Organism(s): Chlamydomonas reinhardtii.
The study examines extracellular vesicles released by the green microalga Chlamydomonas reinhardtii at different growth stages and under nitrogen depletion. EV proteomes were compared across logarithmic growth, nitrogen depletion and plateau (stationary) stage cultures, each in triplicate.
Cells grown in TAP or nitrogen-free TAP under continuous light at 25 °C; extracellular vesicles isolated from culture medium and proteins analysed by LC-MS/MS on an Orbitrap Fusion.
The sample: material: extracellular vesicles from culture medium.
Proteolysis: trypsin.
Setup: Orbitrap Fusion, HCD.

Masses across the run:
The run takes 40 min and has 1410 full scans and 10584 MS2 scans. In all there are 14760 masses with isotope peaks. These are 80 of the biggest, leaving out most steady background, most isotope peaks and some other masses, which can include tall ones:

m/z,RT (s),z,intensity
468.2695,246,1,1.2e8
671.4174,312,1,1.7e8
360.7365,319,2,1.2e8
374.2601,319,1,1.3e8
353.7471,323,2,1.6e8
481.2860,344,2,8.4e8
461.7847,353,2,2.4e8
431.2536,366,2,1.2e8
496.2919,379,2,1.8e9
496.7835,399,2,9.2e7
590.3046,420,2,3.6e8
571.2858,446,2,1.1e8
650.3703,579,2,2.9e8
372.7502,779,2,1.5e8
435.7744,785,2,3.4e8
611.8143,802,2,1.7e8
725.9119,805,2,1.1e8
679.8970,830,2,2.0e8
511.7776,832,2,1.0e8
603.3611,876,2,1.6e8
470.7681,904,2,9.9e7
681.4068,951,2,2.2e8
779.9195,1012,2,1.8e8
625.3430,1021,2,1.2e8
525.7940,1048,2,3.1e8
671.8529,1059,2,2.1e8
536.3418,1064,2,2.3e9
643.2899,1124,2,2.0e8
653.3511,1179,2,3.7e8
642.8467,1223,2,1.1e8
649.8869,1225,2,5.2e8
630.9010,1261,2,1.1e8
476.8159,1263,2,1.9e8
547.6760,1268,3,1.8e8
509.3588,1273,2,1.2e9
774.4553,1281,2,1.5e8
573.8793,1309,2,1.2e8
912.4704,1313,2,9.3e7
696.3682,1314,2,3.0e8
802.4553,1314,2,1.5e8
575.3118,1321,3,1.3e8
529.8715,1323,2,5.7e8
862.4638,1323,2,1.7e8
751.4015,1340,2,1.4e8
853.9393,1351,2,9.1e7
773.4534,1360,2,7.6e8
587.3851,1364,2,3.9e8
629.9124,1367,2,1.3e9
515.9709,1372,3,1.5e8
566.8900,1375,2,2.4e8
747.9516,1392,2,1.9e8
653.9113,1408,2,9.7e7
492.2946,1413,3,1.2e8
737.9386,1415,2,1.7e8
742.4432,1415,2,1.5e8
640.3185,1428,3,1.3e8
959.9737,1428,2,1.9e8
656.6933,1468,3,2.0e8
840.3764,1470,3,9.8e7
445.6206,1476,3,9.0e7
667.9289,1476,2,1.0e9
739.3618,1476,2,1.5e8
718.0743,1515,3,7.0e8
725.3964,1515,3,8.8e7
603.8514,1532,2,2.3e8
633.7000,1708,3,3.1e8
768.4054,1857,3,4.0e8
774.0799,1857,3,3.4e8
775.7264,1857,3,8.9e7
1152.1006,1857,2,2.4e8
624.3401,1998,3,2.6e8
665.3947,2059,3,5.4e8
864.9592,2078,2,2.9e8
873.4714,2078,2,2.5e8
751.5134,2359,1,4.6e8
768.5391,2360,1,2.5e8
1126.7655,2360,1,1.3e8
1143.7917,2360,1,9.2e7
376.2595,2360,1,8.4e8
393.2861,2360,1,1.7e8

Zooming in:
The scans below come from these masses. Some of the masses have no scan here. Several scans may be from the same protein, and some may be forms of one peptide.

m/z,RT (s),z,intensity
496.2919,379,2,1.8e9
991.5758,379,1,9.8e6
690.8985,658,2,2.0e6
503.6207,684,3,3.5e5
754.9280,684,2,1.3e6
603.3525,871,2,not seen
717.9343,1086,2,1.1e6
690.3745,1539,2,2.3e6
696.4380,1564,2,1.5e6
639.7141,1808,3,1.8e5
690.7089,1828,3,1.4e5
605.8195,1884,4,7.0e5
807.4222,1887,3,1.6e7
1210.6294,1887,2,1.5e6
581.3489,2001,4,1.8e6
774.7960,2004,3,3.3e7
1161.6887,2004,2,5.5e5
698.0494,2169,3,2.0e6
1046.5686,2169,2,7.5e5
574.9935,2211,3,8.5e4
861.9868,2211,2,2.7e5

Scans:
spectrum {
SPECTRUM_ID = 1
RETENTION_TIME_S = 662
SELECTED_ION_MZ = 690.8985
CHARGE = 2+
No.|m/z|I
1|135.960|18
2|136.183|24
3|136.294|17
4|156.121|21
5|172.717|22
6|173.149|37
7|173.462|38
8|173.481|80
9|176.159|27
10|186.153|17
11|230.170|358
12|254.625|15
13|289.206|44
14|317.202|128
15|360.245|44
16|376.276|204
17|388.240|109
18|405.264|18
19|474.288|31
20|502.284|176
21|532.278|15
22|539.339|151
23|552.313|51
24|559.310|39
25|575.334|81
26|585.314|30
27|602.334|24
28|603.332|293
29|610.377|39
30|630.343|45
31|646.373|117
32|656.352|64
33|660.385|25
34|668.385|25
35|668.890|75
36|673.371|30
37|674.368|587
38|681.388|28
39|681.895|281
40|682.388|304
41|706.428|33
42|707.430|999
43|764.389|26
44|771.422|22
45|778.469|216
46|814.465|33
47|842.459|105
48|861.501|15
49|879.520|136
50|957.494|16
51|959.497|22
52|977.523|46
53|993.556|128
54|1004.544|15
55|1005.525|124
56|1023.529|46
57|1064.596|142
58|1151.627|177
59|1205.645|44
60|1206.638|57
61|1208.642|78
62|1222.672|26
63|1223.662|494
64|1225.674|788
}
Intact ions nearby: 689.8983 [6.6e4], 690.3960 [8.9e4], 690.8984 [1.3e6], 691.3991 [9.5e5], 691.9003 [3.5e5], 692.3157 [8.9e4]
Peptide call: (+229.16)-SANTAPAYK(+229.16) 99%
Protein: Uncharacterized protein (CHLRE_09g392867v5, A0A2K3DCH9)
Explained peaks: y1 (376.28), y2 (539.34), y3 (610.38), y4 (707.43), y5 (778.47), y6 (879.52), y7 (993.56), y8 (1064.60), b1 (317.20), b2 (388.24), b3 (502.28), b4 (603.33), b5 (674.37), b6 (771.42), b7 (842.46), b8 (1005.53), y6-18 (861.50), b5-18 (656.35), a1 (289.21), a2 (360.25), a3 (474.29), a4 (575.33), a5 (646.37), a7 (814.47), a8 (977.52), p-18^2+ (681.90), p-17^2+ (682.39), tag ion (230.17)

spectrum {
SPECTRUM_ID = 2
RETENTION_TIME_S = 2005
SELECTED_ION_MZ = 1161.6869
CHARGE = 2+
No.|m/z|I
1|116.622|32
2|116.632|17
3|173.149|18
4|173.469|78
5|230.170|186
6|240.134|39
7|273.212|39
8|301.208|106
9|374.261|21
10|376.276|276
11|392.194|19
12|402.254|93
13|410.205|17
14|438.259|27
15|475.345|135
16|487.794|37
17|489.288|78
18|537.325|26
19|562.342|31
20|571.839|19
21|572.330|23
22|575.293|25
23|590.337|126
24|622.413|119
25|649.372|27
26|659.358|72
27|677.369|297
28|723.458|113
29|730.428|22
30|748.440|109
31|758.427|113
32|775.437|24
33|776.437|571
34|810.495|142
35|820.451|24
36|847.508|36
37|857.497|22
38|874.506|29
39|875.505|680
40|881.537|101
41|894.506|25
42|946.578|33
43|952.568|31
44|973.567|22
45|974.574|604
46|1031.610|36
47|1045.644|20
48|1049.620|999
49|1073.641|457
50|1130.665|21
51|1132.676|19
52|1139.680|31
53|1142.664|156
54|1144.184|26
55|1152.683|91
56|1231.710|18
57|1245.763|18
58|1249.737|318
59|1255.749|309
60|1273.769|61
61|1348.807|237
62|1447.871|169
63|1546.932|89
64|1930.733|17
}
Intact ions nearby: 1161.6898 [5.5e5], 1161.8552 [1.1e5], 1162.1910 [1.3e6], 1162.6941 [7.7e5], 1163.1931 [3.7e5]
Peptide call: (+229.16)-ATSTSVVVVSLPAASTFVK(+229.16) 99%
Protein: Uncharacterized protein (CHLRE_09g392867v5, A0A2K3DCH9)
Explained peaks: y1 (376.28), y2 (475.35), y3 (622.41), y4 (723.46), y5 (810.50), y6 (881.54), y7 (952.57), y8 (1049.62), y10 (1249.74), y11 (1348.81), y12 (1447.87), y13 (1546.93), b1 (301.21), b2 (402.25), b3 (489.29), b4 (590.34), b5 (677.37), b6 (776.44), b7 (875.51), b8 (974.57), b9 (1073.64), b11 (1273.77), y8-18 (1031.61), b4-18 (572.33), b5-18 (659.36), b6-18 (758.43), b7-18 (857.50), b10-18 (1142.66), b11-18 (1255.75), a1 (273.21), a2 (374.26), a4 (562.34), a5 (649.37), a6 (748.44), a7 (847.51), a8 (946.58), a9 (1045.64), a11 (1245.76), p-18^2+ (1152.68), internal PAA (240.13), tag ion (230.17)

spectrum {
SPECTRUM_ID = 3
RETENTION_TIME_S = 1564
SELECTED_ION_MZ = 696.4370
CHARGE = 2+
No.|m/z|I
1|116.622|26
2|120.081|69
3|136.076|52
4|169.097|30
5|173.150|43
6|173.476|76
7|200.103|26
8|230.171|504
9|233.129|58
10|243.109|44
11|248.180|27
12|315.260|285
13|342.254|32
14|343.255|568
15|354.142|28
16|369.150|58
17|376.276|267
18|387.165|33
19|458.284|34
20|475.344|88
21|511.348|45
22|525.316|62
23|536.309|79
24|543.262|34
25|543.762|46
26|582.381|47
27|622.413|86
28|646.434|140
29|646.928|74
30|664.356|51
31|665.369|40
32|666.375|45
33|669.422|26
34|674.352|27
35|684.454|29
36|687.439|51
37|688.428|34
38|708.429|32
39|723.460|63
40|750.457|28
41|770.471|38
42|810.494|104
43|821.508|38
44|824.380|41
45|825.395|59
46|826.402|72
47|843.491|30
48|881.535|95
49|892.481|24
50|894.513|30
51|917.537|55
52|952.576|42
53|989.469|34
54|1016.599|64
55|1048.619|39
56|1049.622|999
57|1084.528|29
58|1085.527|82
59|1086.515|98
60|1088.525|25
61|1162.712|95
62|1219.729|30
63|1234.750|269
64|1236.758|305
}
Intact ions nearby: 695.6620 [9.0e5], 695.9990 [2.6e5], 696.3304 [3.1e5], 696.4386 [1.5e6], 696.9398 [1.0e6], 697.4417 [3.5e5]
Relative to scan 2, this peptide measures about 930.50 Da lighter. Recurring here: that scan's y1, y2, y3, y4, y5, y6, y7 and y8.
Peptide call: (+229.16)-LPAASTFVK(+229.16) 99%
Protein: Uncharacterized protein (CHLRE_09g392867v5, A0A2K3DCH9)
Explained peaks: y1 (376.28), y2 (475.34), y3 (622.41), y4 (723.46), y5 (810.49), y6 (881.54), y7 (952.58), y8 (1049.62), y8^2+ (525.32), b1 (343.26), b3 (511.35), b4 (582.38), b5 (669.42), b6 (770.47), b7 (917.54), b8 (1016.60), a1 (315.26), p-18^2+ (687.44), internal PA (169.10), imm(F) (120.08), tag ion (230.17)

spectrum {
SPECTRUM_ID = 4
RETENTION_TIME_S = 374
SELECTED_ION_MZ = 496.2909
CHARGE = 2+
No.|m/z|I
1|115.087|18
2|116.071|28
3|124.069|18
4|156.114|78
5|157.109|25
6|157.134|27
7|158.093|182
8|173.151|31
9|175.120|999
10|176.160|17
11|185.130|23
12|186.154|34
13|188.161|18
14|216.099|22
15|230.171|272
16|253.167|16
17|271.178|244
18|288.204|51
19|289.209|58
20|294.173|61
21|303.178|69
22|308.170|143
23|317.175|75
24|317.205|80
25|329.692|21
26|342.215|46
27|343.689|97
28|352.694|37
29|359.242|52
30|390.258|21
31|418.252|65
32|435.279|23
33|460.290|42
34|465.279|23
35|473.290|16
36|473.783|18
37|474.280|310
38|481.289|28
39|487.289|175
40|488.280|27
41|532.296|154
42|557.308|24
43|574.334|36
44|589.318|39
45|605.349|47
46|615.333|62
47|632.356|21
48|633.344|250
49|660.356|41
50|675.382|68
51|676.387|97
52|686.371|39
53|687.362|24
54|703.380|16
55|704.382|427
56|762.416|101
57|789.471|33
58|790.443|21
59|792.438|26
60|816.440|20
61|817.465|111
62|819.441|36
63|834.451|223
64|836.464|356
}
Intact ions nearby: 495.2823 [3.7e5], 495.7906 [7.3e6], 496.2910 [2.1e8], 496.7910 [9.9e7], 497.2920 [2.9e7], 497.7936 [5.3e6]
Peptide call: (+229.16)-STNTALR 99%
Protein: Uncharacterized protein (CHLRE_09g392867v5, A0A2K3DCH9)
Explained peaks: y1 (175.12), y2 (288.20), y3 (359.24), y4 (460.29), y5 (574.33), y6 (675.38), b1 (317.21), b2 (418.25), b3 (532.30), b4 (633.34), b5 (704.38), b6 (817.47), y1-18 (157.11), y1-17 (158.09), y2-17 (271.18), y3-17 (342.22), y5-17 (557.31), b4-18 (615.33), b5-18 (686.37), b5-17 (687.36), a1 (289.21), a2 (390.26), a4 (605.35), a5 (676.39), a6 (789.47), p-18^2+ (487.29), internal AL-28 (157.13), internal AL (185.13), internal TN (216.10), tag ion (230.17)

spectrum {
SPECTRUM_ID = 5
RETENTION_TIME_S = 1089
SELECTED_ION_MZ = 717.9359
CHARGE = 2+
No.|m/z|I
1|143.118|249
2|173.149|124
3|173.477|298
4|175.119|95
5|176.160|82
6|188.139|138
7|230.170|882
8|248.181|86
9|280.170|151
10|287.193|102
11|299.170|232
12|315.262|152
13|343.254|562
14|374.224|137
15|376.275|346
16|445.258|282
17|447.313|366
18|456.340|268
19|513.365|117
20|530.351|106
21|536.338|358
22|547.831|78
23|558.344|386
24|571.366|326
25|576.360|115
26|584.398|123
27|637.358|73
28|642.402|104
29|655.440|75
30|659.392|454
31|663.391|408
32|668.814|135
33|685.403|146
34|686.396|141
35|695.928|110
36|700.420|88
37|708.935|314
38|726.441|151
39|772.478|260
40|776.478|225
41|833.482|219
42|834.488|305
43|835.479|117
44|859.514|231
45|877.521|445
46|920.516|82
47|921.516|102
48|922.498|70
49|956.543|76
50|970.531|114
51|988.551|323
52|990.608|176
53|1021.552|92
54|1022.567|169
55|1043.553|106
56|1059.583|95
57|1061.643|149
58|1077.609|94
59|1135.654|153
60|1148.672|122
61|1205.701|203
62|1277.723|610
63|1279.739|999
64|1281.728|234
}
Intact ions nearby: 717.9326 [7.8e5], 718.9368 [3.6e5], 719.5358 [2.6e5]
Peptide call: (+229.16)-GSALTISEAK(+229.16) 99%
Protein: Uncharacterized protein (CHLRE_09g392867v5, A0A2K3DCH9)
Explained peaks: y1 (376.28), y2 (447.31), y3 (576.36), y4 (663.39), y5 (776.48), y6 (877.52), y7 (990.61), y8 (1061.64), y9 (1148.67), b1 (287.19), b2 (374.22), b3 (445.26), b4 (558.34), b5 (659.39), b6 (772.48), b7 (859.51), b8 (988.55), b9 (1059.58), b8-18 (970.53), a4 (530.35), p-18^2+ (708.94), tag ion (230.17)

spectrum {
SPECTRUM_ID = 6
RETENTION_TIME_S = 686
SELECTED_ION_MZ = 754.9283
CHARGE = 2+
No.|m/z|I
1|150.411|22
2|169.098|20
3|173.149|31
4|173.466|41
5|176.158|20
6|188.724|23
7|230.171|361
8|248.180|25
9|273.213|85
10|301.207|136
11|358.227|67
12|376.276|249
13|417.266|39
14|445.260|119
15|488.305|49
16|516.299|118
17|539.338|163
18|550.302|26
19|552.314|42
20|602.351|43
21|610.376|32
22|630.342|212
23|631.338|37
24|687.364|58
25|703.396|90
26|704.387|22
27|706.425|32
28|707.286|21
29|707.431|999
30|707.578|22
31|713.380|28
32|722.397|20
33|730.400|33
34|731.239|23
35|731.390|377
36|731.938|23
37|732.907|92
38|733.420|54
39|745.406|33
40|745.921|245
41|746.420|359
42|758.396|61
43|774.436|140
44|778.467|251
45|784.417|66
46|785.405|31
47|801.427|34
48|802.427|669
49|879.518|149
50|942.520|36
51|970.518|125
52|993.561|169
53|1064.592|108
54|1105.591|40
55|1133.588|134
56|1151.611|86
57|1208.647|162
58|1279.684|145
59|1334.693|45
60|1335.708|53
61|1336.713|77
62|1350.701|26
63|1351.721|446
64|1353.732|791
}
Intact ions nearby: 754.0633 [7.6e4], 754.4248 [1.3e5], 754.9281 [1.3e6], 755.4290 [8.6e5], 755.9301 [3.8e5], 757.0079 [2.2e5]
Relative to scan 1, this peptide measures about 128.06 Da heavier. Recurring here: that scan's y1, y2, y3, y4, y5, y6, y7 and y8. Moved by the same mass: scan 1's b1 to 445.26 (b3 here), b2 to 516.30 (b4 here), b3 to 630.34 (b5 here), b4 to 731.39 (b6 here), b5 to 802.43 (b7 here).
Peptide call: (+229.16)-AGSANTAPAYK(+229.16) 99%
Protein: Uncharacterized protein (CHLRE_09g392867v5, A0A2K3DCH9)
Explained peaks: y1 (376.28), y2 (539.34), y3 (610.38), y4 (707.43), y5 (778.47), y6 (879.52), y7 (993.56), y8 (1064.59), y10 (1208.65), b1 (301.21), b2 (358.23), b3 (445.26), b4 (516.30), b5 (630.34), b6 (731.39), b7 (802.43), b9 (970.52), b10 (1133.59), b6-18 (713.38), b7-18 (784.42), b7-17 (785.41), a1 (273.21), a3 (417.27), a4 (488.31), a6 (703.40), a7 (774.44), a9 (942.52), a10 (1105.59), p-18^2+ (745.92), p-17^2+ (746.42), internal AP (169.10), tag ion (230.17)

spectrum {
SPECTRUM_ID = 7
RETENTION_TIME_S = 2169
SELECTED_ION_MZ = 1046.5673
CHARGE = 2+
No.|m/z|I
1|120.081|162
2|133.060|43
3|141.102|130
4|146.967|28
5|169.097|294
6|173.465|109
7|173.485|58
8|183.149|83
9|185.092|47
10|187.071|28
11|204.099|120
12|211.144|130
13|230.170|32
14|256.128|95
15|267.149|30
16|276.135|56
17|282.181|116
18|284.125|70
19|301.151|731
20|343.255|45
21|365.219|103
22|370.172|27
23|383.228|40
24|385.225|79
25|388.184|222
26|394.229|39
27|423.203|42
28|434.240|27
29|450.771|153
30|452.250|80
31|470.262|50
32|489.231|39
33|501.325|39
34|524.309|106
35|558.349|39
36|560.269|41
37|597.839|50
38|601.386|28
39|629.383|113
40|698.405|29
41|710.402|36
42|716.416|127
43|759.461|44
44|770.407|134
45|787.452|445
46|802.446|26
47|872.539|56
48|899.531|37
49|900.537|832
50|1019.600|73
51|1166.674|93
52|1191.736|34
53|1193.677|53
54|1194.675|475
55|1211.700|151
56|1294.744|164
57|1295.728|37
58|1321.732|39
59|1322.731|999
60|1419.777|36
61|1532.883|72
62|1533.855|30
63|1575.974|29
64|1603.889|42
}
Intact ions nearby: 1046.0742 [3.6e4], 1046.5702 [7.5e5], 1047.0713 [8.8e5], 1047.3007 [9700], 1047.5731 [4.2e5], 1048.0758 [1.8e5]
Peptide call: (+229.16)-LGTGASALFFQPLATSPAN 99%
Protein: Uncharacterized protein (CHLRE_09g392867v5, A0A2K3DCH9)
Explained peaks: y1 (133.06), y2 (204.10), y3 (301.15), y4 (388.18), y5 (489.23), y6 (560.27), y8 (770.41), b1 (343.26), b3 (501.33), b4 (558.35), b5 (629.38), b6 (716.42), b7 (787.45), b8 (900.54), b10 (1194.68), b11 (1322.73), b12 (1419.78), b13 (1532.88), y2-17 (187.07), y3-17 (284.13), y4-18 (370.17), b6-18 (698.41), a5 (601.39), a7 (759.46), a8 (872.54), a10 (1166.67), a11 (1294.74), internal PA-28 (141.10), internal PA (169.10), internal PL-28 (183.15), internal SP (185.09), internal PL (211.14), internal SPA (256.13), internal FQ (276.14), internal PLA (282.18), internal PLAT (383.23), internal FFQ (423.20), internal PLATS (470.26), imm(F) (120.08), tag ion (230.17)

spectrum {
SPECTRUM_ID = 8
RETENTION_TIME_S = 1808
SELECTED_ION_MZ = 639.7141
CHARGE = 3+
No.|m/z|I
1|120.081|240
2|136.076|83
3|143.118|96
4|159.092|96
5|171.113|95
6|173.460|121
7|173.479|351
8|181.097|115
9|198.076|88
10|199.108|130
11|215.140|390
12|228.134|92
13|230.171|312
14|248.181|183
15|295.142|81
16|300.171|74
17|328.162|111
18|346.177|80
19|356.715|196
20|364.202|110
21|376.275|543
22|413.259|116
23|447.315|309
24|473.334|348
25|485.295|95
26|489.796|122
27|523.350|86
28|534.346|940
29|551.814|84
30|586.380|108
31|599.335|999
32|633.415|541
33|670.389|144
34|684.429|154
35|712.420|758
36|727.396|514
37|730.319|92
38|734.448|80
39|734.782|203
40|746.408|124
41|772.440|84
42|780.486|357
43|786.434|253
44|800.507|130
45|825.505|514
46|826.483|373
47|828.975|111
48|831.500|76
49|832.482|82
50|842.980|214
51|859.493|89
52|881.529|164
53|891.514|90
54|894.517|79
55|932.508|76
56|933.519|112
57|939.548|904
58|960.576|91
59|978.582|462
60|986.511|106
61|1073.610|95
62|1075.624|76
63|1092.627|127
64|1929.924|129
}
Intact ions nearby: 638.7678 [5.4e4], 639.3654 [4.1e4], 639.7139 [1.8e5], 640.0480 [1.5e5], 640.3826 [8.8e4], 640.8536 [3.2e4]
Peptide call: (+229.16)-SPANILNPTFVSAK(+229.16) 99%
Protein: Uncharacterized protein (CHLRE_09g392867v5, A0A2K3DCH9)
Explained peaks: y1 (376.28), y2 (447.32), y3 (534.35), y4 (633.42), y5 (780.49), y6 (881.53), y7 (978.58), y7^2+ (489.80), y8 (1092.63), b3 (485.30), b4 (599.34), b5 (712.42), b6 (825.51), b7 (939.55), y7-18 (960.58), a5 (684.43), internal PT-28 (171.11), internal PT-18 (181.10), internal PT (199.11), internal NI (228.13), internal PTF (346.18), imm(F) (120.08), tag ion (230.17)

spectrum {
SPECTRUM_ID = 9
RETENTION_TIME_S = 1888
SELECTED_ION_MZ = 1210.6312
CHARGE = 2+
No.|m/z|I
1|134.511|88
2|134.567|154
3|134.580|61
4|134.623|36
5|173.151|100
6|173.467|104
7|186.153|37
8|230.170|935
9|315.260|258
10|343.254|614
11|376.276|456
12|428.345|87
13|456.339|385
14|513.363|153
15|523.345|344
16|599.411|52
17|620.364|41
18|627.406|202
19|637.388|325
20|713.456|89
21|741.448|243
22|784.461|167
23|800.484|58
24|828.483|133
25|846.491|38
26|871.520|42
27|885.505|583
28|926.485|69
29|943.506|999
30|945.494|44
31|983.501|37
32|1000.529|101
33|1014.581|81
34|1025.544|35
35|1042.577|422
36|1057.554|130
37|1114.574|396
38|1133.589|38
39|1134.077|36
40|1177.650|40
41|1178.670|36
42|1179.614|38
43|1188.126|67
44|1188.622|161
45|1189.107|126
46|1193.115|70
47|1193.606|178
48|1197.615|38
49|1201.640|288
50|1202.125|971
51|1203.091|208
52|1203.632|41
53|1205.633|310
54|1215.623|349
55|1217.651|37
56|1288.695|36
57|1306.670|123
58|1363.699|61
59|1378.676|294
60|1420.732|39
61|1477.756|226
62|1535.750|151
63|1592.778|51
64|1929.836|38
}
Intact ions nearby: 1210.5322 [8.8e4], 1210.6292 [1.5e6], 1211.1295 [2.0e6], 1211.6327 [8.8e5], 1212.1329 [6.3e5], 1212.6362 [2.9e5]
Peptide call: (+229.16)-LLGNNSDVYTGGDTFNFK(+229.16) 99%
Protein: Uncharacterized protein (CHLRE_09g392867v5, A0A2K3DCH9)
Explained peaks: y1 (376.28), y2 (523.35), y3 (637.39), y4 (784.46), y5 (885.51), y6 (1000.53), y7 (1057.55), y8 (1114.57), y9 (1215.62), y10 (1378.68), y11 (1477.76), y12 (1592.78), b1 (343.25), b2 (456.34), b3 (513.36), b4 (627.41), b5 (741.45), b6 (828.48), b7 (943.51), b8 (1042.58), b9 (1205.63), b10 (1306.67), b11 (1363.70), b12 (1420.73), b13 (1535.75), y3-17 (620.36), y6-17 (983.50), y9-18 (1197.62), b7-17 (926.49), b8-17 (1025.54), b9-17 (1188.62), a1 (315.26), a2 (428.35), a4 (599.41), a5 (713.46), a6 (800.48), a8 (1014.58), a9 (1177.65), p-18^2+ (1201.64), p-17^2+ (1202.13), tag ion (230.17)

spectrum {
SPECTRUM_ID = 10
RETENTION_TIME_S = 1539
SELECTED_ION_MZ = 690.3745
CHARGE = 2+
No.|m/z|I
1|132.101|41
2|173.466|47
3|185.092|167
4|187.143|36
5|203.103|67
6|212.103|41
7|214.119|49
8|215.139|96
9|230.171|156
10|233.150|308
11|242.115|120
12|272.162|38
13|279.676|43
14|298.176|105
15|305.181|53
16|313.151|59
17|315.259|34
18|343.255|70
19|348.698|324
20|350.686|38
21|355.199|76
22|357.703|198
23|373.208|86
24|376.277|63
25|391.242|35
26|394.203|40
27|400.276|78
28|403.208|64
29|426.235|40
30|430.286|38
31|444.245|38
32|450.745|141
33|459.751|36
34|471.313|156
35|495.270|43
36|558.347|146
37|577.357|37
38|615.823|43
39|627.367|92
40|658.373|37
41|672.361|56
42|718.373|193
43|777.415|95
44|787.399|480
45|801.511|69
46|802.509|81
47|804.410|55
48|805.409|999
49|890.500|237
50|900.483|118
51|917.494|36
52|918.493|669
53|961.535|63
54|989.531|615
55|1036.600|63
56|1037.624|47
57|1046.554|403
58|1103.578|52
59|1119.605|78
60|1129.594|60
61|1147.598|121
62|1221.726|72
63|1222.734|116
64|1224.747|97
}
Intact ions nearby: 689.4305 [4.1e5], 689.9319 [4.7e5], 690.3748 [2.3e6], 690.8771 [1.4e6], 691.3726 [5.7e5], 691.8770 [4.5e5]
Peptide call: (+229.16)-GLASC(+57.02)SLAGTTL 99%
Protein: Uncharacterized protein (CHLRE_09g392867v5, A0A2K3DCH9)
Explained peaks: y1 (132.10), y2 (233.15), b2 (400.28), b3 (471.31), b4 (558.35), b5 (718.37), b6 (805.41), b7 (918.49), b8 (989.53), b9 (1046.55), b10 (1147.60), y2-18 (215.14), y4-18 (373.21), y5-18 (444.25), b6-18 (787.40), b7-18 (900.48), b10-18 (1129.59), a6 (777.42), a7 (890.50), a8 (961.54), a10 (1119.61), internal TT-18 (185.09), internal TT (203.10), internal LAS (272.16), tag ion (230.17)

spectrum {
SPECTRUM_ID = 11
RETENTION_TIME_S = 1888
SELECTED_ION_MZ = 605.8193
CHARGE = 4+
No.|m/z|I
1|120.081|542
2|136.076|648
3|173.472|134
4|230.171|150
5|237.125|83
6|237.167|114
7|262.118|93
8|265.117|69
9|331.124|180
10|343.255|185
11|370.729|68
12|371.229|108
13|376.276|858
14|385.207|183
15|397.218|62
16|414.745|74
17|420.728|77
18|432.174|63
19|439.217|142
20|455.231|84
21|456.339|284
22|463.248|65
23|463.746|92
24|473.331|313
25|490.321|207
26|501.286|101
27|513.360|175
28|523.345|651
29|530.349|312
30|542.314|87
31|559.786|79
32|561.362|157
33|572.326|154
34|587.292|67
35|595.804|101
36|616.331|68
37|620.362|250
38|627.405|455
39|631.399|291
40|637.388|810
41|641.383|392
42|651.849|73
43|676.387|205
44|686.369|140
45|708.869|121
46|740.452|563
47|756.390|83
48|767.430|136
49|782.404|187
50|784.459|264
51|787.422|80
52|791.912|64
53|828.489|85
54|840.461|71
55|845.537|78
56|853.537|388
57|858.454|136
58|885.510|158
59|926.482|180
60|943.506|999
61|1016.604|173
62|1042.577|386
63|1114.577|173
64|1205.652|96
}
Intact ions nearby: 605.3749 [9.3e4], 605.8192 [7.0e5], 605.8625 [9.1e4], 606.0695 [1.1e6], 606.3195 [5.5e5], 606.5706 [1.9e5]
Same neutral mass as scan 9, at another charge and at about the same time. Recurring here: scan 9's b7, b8, y1, y2, y3, y4, y5 and y8.
Peptide call: (+229.16)-LLGNNSDVYTGGDTFNFK(+229.16) 99%
Protein: Uncharacterized protein (CHLRE_09g392867v5, A0A2K3DCH9)
Explained peaks: y1 (376.28), y2 (523.35), y3 (637.39), y4 (784.46), y5 (885.51), y8 (1114.58), b1 (343.26), b2 (456.34), b3 (513.36), b4 (627.41), b7 (943.51), b8 (1042.58), y3-17 (620.36), y4-17 (767.43), b7-17 (926.48), internal YT-28 (237.13), internal FN (262.12), internal YT (265.12), internal TGGD (331.12), imm(F) (120.08), imm(Y) (136.08), tag ion (230.17)

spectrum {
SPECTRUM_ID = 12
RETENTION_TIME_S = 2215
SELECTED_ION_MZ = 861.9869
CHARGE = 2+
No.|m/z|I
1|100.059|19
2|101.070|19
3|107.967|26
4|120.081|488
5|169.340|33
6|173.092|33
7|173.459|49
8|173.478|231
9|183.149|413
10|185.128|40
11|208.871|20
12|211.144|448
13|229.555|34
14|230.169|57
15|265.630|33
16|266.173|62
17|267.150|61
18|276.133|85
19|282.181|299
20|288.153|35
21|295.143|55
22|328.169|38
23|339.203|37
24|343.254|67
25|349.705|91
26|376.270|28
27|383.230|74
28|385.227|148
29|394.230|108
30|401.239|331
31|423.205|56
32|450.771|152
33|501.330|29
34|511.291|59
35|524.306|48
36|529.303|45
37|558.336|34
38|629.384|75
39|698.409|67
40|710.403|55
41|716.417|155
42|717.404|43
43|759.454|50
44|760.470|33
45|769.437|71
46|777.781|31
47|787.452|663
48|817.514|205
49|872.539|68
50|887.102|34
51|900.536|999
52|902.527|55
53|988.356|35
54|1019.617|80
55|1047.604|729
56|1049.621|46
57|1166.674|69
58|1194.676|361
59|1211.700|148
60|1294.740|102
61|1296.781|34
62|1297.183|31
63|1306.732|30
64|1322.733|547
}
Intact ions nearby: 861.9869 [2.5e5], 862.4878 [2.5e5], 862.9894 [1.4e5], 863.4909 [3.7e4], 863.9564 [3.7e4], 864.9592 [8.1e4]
Against scan 7, the neutral mass is about 369.16 Da lighter. Shared peaks include scan 7's b1, b3, b5, b6, b7, b8, b10 and b11. Moved by the same mass: scan 7's y8 to 401.24 (y4 here).
Peptide call: (+229.16)-LGTGASALFFQPLAT 99%
Protein: Uncharacterized protein (CHLRE_09g392867v5, A0A2K3DCH9)
Explained peaks: y4 (401.24), y5 (529.30), b1 (343.25), b3 (501.33), b5 (629.38), b6 (716.42), b7 (787.45), b8 (900.54), b9 (1047.60), b10 (1194.68), b11 (1322.73), y2-18 (173.09), y4-18 (383.23), y5-18 (511.29), b6-18 (698.41), b7-18 (769.44), a7 (759.45), a8 (872.54), a10 (1166.67), a11 (1294.74), internal PL-28 (183.15), internal AL (185.13), internal PL (211.14), internal FF-28 (267.15), internal FQ (276.13), internal PLA (282.18), internal FF (295.14), internal QPL (339.20), internal FFQ (423.21), imm(Q) (101.07), imm(F) (120.08), tag ion (230.17)

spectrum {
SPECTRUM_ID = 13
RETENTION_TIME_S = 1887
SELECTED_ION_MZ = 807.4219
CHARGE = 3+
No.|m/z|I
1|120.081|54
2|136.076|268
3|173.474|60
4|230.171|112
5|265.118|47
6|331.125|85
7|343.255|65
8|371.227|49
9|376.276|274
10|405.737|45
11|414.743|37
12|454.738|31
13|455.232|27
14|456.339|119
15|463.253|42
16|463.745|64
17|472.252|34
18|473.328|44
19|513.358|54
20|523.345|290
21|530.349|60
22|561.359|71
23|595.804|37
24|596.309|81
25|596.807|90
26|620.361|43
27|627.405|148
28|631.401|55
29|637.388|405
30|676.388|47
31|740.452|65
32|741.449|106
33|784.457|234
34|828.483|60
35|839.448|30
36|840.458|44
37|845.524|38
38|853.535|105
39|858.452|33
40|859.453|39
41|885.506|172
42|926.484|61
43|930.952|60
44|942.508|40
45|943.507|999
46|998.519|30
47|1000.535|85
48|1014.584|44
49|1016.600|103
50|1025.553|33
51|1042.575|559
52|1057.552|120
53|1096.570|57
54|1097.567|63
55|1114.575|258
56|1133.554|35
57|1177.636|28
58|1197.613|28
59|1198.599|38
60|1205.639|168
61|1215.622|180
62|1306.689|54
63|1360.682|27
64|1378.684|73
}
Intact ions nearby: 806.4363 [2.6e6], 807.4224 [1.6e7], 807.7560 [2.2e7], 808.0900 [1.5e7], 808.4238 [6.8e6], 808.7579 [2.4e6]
Same neutral mass as scan 9, in a different charge state and at about the same time. Recurring here: scan 9's y3, y4, y5, y6, y7, y8, y9 and y10.
Peptide call: (+229.16)-LLGNNSDVYTGGDTFNFK(+229.16) 99%
Protein: Uncharacterized protein (CHLRE_09g392867v5, A0A2K3DCH9)
Explained peaks: y1 (376.28), y2 (523.35), y3 (637.39), y4 (784.46), y5 (885.51), y6 (1000.54), y7 (1057.55), y8 (1114.58), y9 (1215.62), y10 (1378.68), b1 (343.26), b2 (456.34), b3 (513.36), b4 (627.41), b5 (741.45), b6 (828.48), b7 (943.51), b8 (1042.58), b9 (1205.64), b10 (1306.69), y3-17 (620.36), y8-18 (1096.57), y9-18 (1197.61), y9-17 (1198.60), y10-18 (1360.68), b7-17 (926.48), b8-17 (1025.55), a8 (1014.58), internal YT (265.12), internal TGGD (331.13), imm(F) (120.08), imm(Y) (136.08), tag ion (230.17), y8-18 iso1 (1097.57)

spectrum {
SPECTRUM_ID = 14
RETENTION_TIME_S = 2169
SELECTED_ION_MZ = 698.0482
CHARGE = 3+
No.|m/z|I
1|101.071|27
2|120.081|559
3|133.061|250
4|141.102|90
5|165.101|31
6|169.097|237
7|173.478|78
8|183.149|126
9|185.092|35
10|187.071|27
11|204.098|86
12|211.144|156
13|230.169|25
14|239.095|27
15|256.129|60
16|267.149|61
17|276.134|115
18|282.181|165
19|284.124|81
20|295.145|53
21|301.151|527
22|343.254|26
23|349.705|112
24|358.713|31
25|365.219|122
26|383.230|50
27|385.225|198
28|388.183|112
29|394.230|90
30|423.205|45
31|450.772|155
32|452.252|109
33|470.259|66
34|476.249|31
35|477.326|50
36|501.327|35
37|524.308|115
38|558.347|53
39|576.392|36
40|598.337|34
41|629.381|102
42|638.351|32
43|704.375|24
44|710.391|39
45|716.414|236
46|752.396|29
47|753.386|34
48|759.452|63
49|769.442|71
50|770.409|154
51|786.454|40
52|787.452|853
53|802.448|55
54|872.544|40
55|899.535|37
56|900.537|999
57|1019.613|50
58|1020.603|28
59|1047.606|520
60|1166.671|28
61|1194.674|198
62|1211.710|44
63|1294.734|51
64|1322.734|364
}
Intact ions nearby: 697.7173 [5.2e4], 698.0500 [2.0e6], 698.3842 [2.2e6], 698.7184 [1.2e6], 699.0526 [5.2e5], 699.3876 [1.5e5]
The same neutral mass as scan 7, at another charge and at about the same time. Recurring here: that scan's b8, b10, b11, y1, y2, y3, y4 and y8.
Peptide call: (+229.16)-LGTGASALFFQPLATSPAN 99%
Protein: Uncharacterized protein (CHLRE_09g392867v5, A0A2K3DCH9)
Explained peaks: y1 (133.06), y2 (204.10), y3 (301.15), y4 (388.18), y8 (770.41), b1 (343.25), b3 (501.33), b4 (558.35), b5 (629.38), b6 (716.41), b7 (787.45), b8 (900.54), b9 (1047.61), b10 (1194.67), b11 (1322.73), y2-17 (187.07), y3-17 (284.12), y8-18 (752.40), y8-17 (753.39), b7-18 (769.44), a8 (872.54), a9 (1019.61), a10 (1166.67), a11 (1294.73), internal PA-28 (141.10), internal PA (169.10), internal PL-28 (183.15), internal SP (185.09), internal PL (211.14), internal SPA (256.13), internal FF-28 (267.15), internal FQ (276.13), internal PLA (282.18), internal FF (295.15), internal PLAT (383.23), internal FFQ (423.21), internal PLATS (470.26), imm(Q) (101.07), imm(F) (120.08), tag ion (230.17)

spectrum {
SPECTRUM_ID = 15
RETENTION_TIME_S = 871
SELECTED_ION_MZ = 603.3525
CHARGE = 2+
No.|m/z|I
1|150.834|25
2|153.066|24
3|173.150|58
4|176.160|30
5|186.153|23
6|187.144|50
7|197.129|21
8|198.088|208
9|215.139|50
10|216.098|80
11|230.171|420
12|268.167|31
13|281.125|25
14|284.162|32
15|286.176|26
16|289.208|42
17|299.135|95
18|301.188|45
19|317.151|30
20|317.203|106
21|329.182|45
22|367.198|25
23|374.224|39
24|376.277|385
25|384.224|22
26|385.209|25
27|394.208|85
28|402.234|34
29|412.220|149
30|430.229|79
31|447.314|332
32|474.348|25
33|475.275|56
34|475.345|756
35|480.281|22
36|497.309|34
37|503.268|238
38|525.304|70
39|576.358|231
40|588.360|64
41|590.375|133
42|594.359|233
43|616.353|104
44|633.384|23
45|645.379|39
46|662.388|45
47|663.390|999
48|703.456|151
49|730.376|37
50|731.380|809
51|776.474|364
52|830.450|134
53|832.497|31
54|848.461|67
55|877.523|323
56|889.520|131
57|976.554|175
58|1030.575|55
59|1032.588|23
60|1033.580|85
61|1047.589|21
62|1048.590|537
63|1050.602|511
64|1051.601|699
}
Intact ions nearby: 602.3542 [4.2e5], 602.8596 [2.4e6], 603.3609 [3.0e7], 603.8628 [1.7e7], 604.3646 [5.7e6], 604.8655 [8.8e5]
Against scan 5, this peptide measures about 229.17 Da lighter. The peaks in common include that scan's y1, y2, y3, y4, y5 and y6. Moved by the same mass: scan 5's b4 to 329.18, b5 to 430.23.
Peptide call: GSALTISEAK(+229.16) 99%
Protein: Uncharacterized protein (CHLRE_09g392867v5, A0A2K3DCH9)
Explained peaks: y1 (376.28), y2 (447.31), y3 (576.36), y4 (663.39), y5 (776.47), y6 (877.52), b3 (216.10), b4 (329.18), b5 (430.23), y4-18 (645.38), b3-18 (198.09), b5-18 (412.22), b6-18 (525.30), a4 (301.19), a5 (402.23), internal ALT-18 (268.17), internal ALT (286.18), tag ion (230.17)

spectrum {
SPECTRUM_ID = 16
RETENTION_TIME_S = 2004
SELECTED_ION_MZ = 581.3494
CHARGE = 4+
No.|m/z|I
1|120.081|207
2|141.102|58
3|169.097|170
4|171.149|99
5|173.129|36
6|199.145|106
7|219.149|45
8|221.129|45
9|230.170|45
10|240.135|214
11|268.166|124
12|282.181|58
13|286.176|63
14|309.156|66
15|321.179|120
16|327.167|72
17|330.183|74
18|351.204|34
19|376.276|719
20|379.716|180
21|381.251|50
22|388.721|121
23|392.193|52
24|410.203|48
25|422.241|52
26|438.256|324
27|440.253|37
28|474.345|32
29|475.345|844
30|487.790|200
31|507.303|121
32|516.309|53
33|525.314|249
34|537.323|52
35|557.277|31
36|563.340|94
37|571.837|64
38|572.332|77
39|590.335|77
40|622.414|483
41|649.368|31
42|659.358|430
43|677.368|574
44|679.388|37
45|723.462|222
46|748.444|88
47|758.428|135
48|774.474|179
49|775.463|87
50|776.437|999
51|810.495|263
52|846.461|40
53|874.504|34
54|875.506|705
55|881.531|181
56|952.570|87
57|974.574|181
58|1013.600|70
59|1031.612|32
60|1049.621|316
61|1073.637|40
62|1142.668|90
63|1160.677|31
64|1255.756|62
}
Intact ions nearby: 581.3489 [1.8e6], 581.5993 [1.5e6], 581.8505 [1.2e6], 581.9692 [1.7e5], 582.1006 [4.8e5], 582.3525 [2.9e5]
Same neutral mass as scan 2, in a different charge state and at about the same time. The peaks in common include that scan's y1, y2, y3, y4, y5, y6, y7 and y8.
Peptide call: (+229.16)-ATSTSVVVVSLPAASTFVK(+229.16) 99%
Protein: Uncharacterized protein (CHLRE_09g392867v5, A0A2K3DCH9)
Explained peaks: y1 (376.28), y2 (475.35), y3 (622.41), y4 (723.46), y5 (810.50), y6 (881.53), y7 (952.57), y8 (1049.62), y8^2+ (525.31), b4 (590.34), b5 (677.37), b6 (776.44), b7 (875.51), b8 (974.57), b9 (1073.64), b10 (1160.68), y8-18 (1031.61), y8-18^2+ (516.31), b5-18 (659.36), b6-18 (758.43), b10-18 (1142.67), b11-18 (1255.76), a5 (649.37), a6 (748.44), internal PA-28 (141.10), internal PA (169.10), internal VV-28 (171.15), internal VV (199.15), internal PAA (240.14), internal SVV-18 (268.17), internal LPA (282.18), internal SVV (286.18), internal PAAS (327.17), imm(F) (120.08), tag ion (230.17)

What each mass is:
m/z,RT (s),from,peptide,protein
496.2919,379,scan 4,(+229.16)-STNTALR,Uncharacterized protein (A0A2K3DCH9)
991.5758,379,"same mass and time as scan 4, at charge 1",(+229.16)-STNTALR,Uncharacterized protein (A0A2K3DCH9)
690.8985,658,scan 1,(+229.16)-SANTAPAYK(+229.16),Uncharacterized protein (A0A2K3DCH9)
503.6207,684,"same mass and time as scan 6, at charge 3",(+229.16)-AGSANTAPAYK(+229.16),Uncharacterized protein (A0A2K3DCH9)
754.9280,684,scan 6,(+229.16)-AGSANTAPAYK(+229.16),Uncharacterized protein (A0A2K3DCH9)
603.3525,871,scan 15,GSALTISEAK(+229.16),Uncharacterized protein (A0A2K3DCH9)
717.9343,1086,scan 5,(+229.16)-GSALTISEAK(+229.16),Uncharacterized protein (A0A2K3DCH9)
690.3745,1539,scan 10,(+229.16)-GLASC(+57.02)SLAGTTL,Uncharacterized protein (A0A2K3DCH9)
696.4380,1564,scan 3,(+229.16)-LPAASTFVK(+229.16),Uncharacterized protein (A0A2K3DCH9)
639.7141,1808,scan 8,(+229.16)-SPANILNPTFVSAK(+229.16),Uncharacterized protein (A0A2K3DCH9)
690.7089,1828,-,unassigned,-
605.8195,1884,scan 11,(+229.16)-LLGNNSDVYTGGDTFNFK(+229.16),Uncharacterized protein (A0A2K3DCH9)
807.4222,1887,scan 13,(+229.16)-LLGNNSDVYTGGDTFNFK(+229.16),Uncharacterized protein (A0A2K3DCH9)
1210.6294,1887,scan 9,(+229.16)-LLGNNSDVYTGGDTFNFK(+229.16),Uncharacterized protein (A0A2K3DCH9)
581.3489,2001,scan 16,(+229.16)-ATSTSVVVVSLPAASTFVK(+229.16),Uncharacterized protein (A0A2K3DCH9)
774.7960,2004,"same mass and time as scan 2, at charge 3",(+229.16)-ATSTSVVVVSLPAASTFVK(+229.16),Uncharacterized protein (A0A2K3DCH9)
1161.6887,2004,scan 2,(+229.16)-ATSTSVVVVSLPAASTFVK(+229.16),Uncharacterized protein (A0A2K3DCH9)
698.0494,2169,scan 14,(+229.16)-LGTGASALFFQPLATSPAN,Uncharacterized protein (A0A2K3DCH9)
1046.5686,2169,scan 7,(+229.16)-LGTGASALFFQPLATSPAN,Uncharacterized protein (A0A2K3DCH9)
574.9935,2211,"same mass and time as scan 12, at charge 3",(+229.16)-LGTGASALFFQPLAT,Uncharacterized protein (A0A2K3DCH9)
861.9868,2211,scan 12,(+229.16)-LGTGASALFFQPLAT,Uncharacterized protein (A0A2K3DCH9)

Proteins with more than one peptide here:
- Scans 1, 2, 3, 4, 5, 6, 7, 8, 9, 10, 11, 12, 13, 14, 15 and 16: 11 peptides of Uncharacterized protein (CHLRE_09g392867v5, A0A2K3DCH9). These scans cover residues 718-727, 1001-1055, 1195-1206, 1210-1227 and 1235-1245 of its 4389 residues.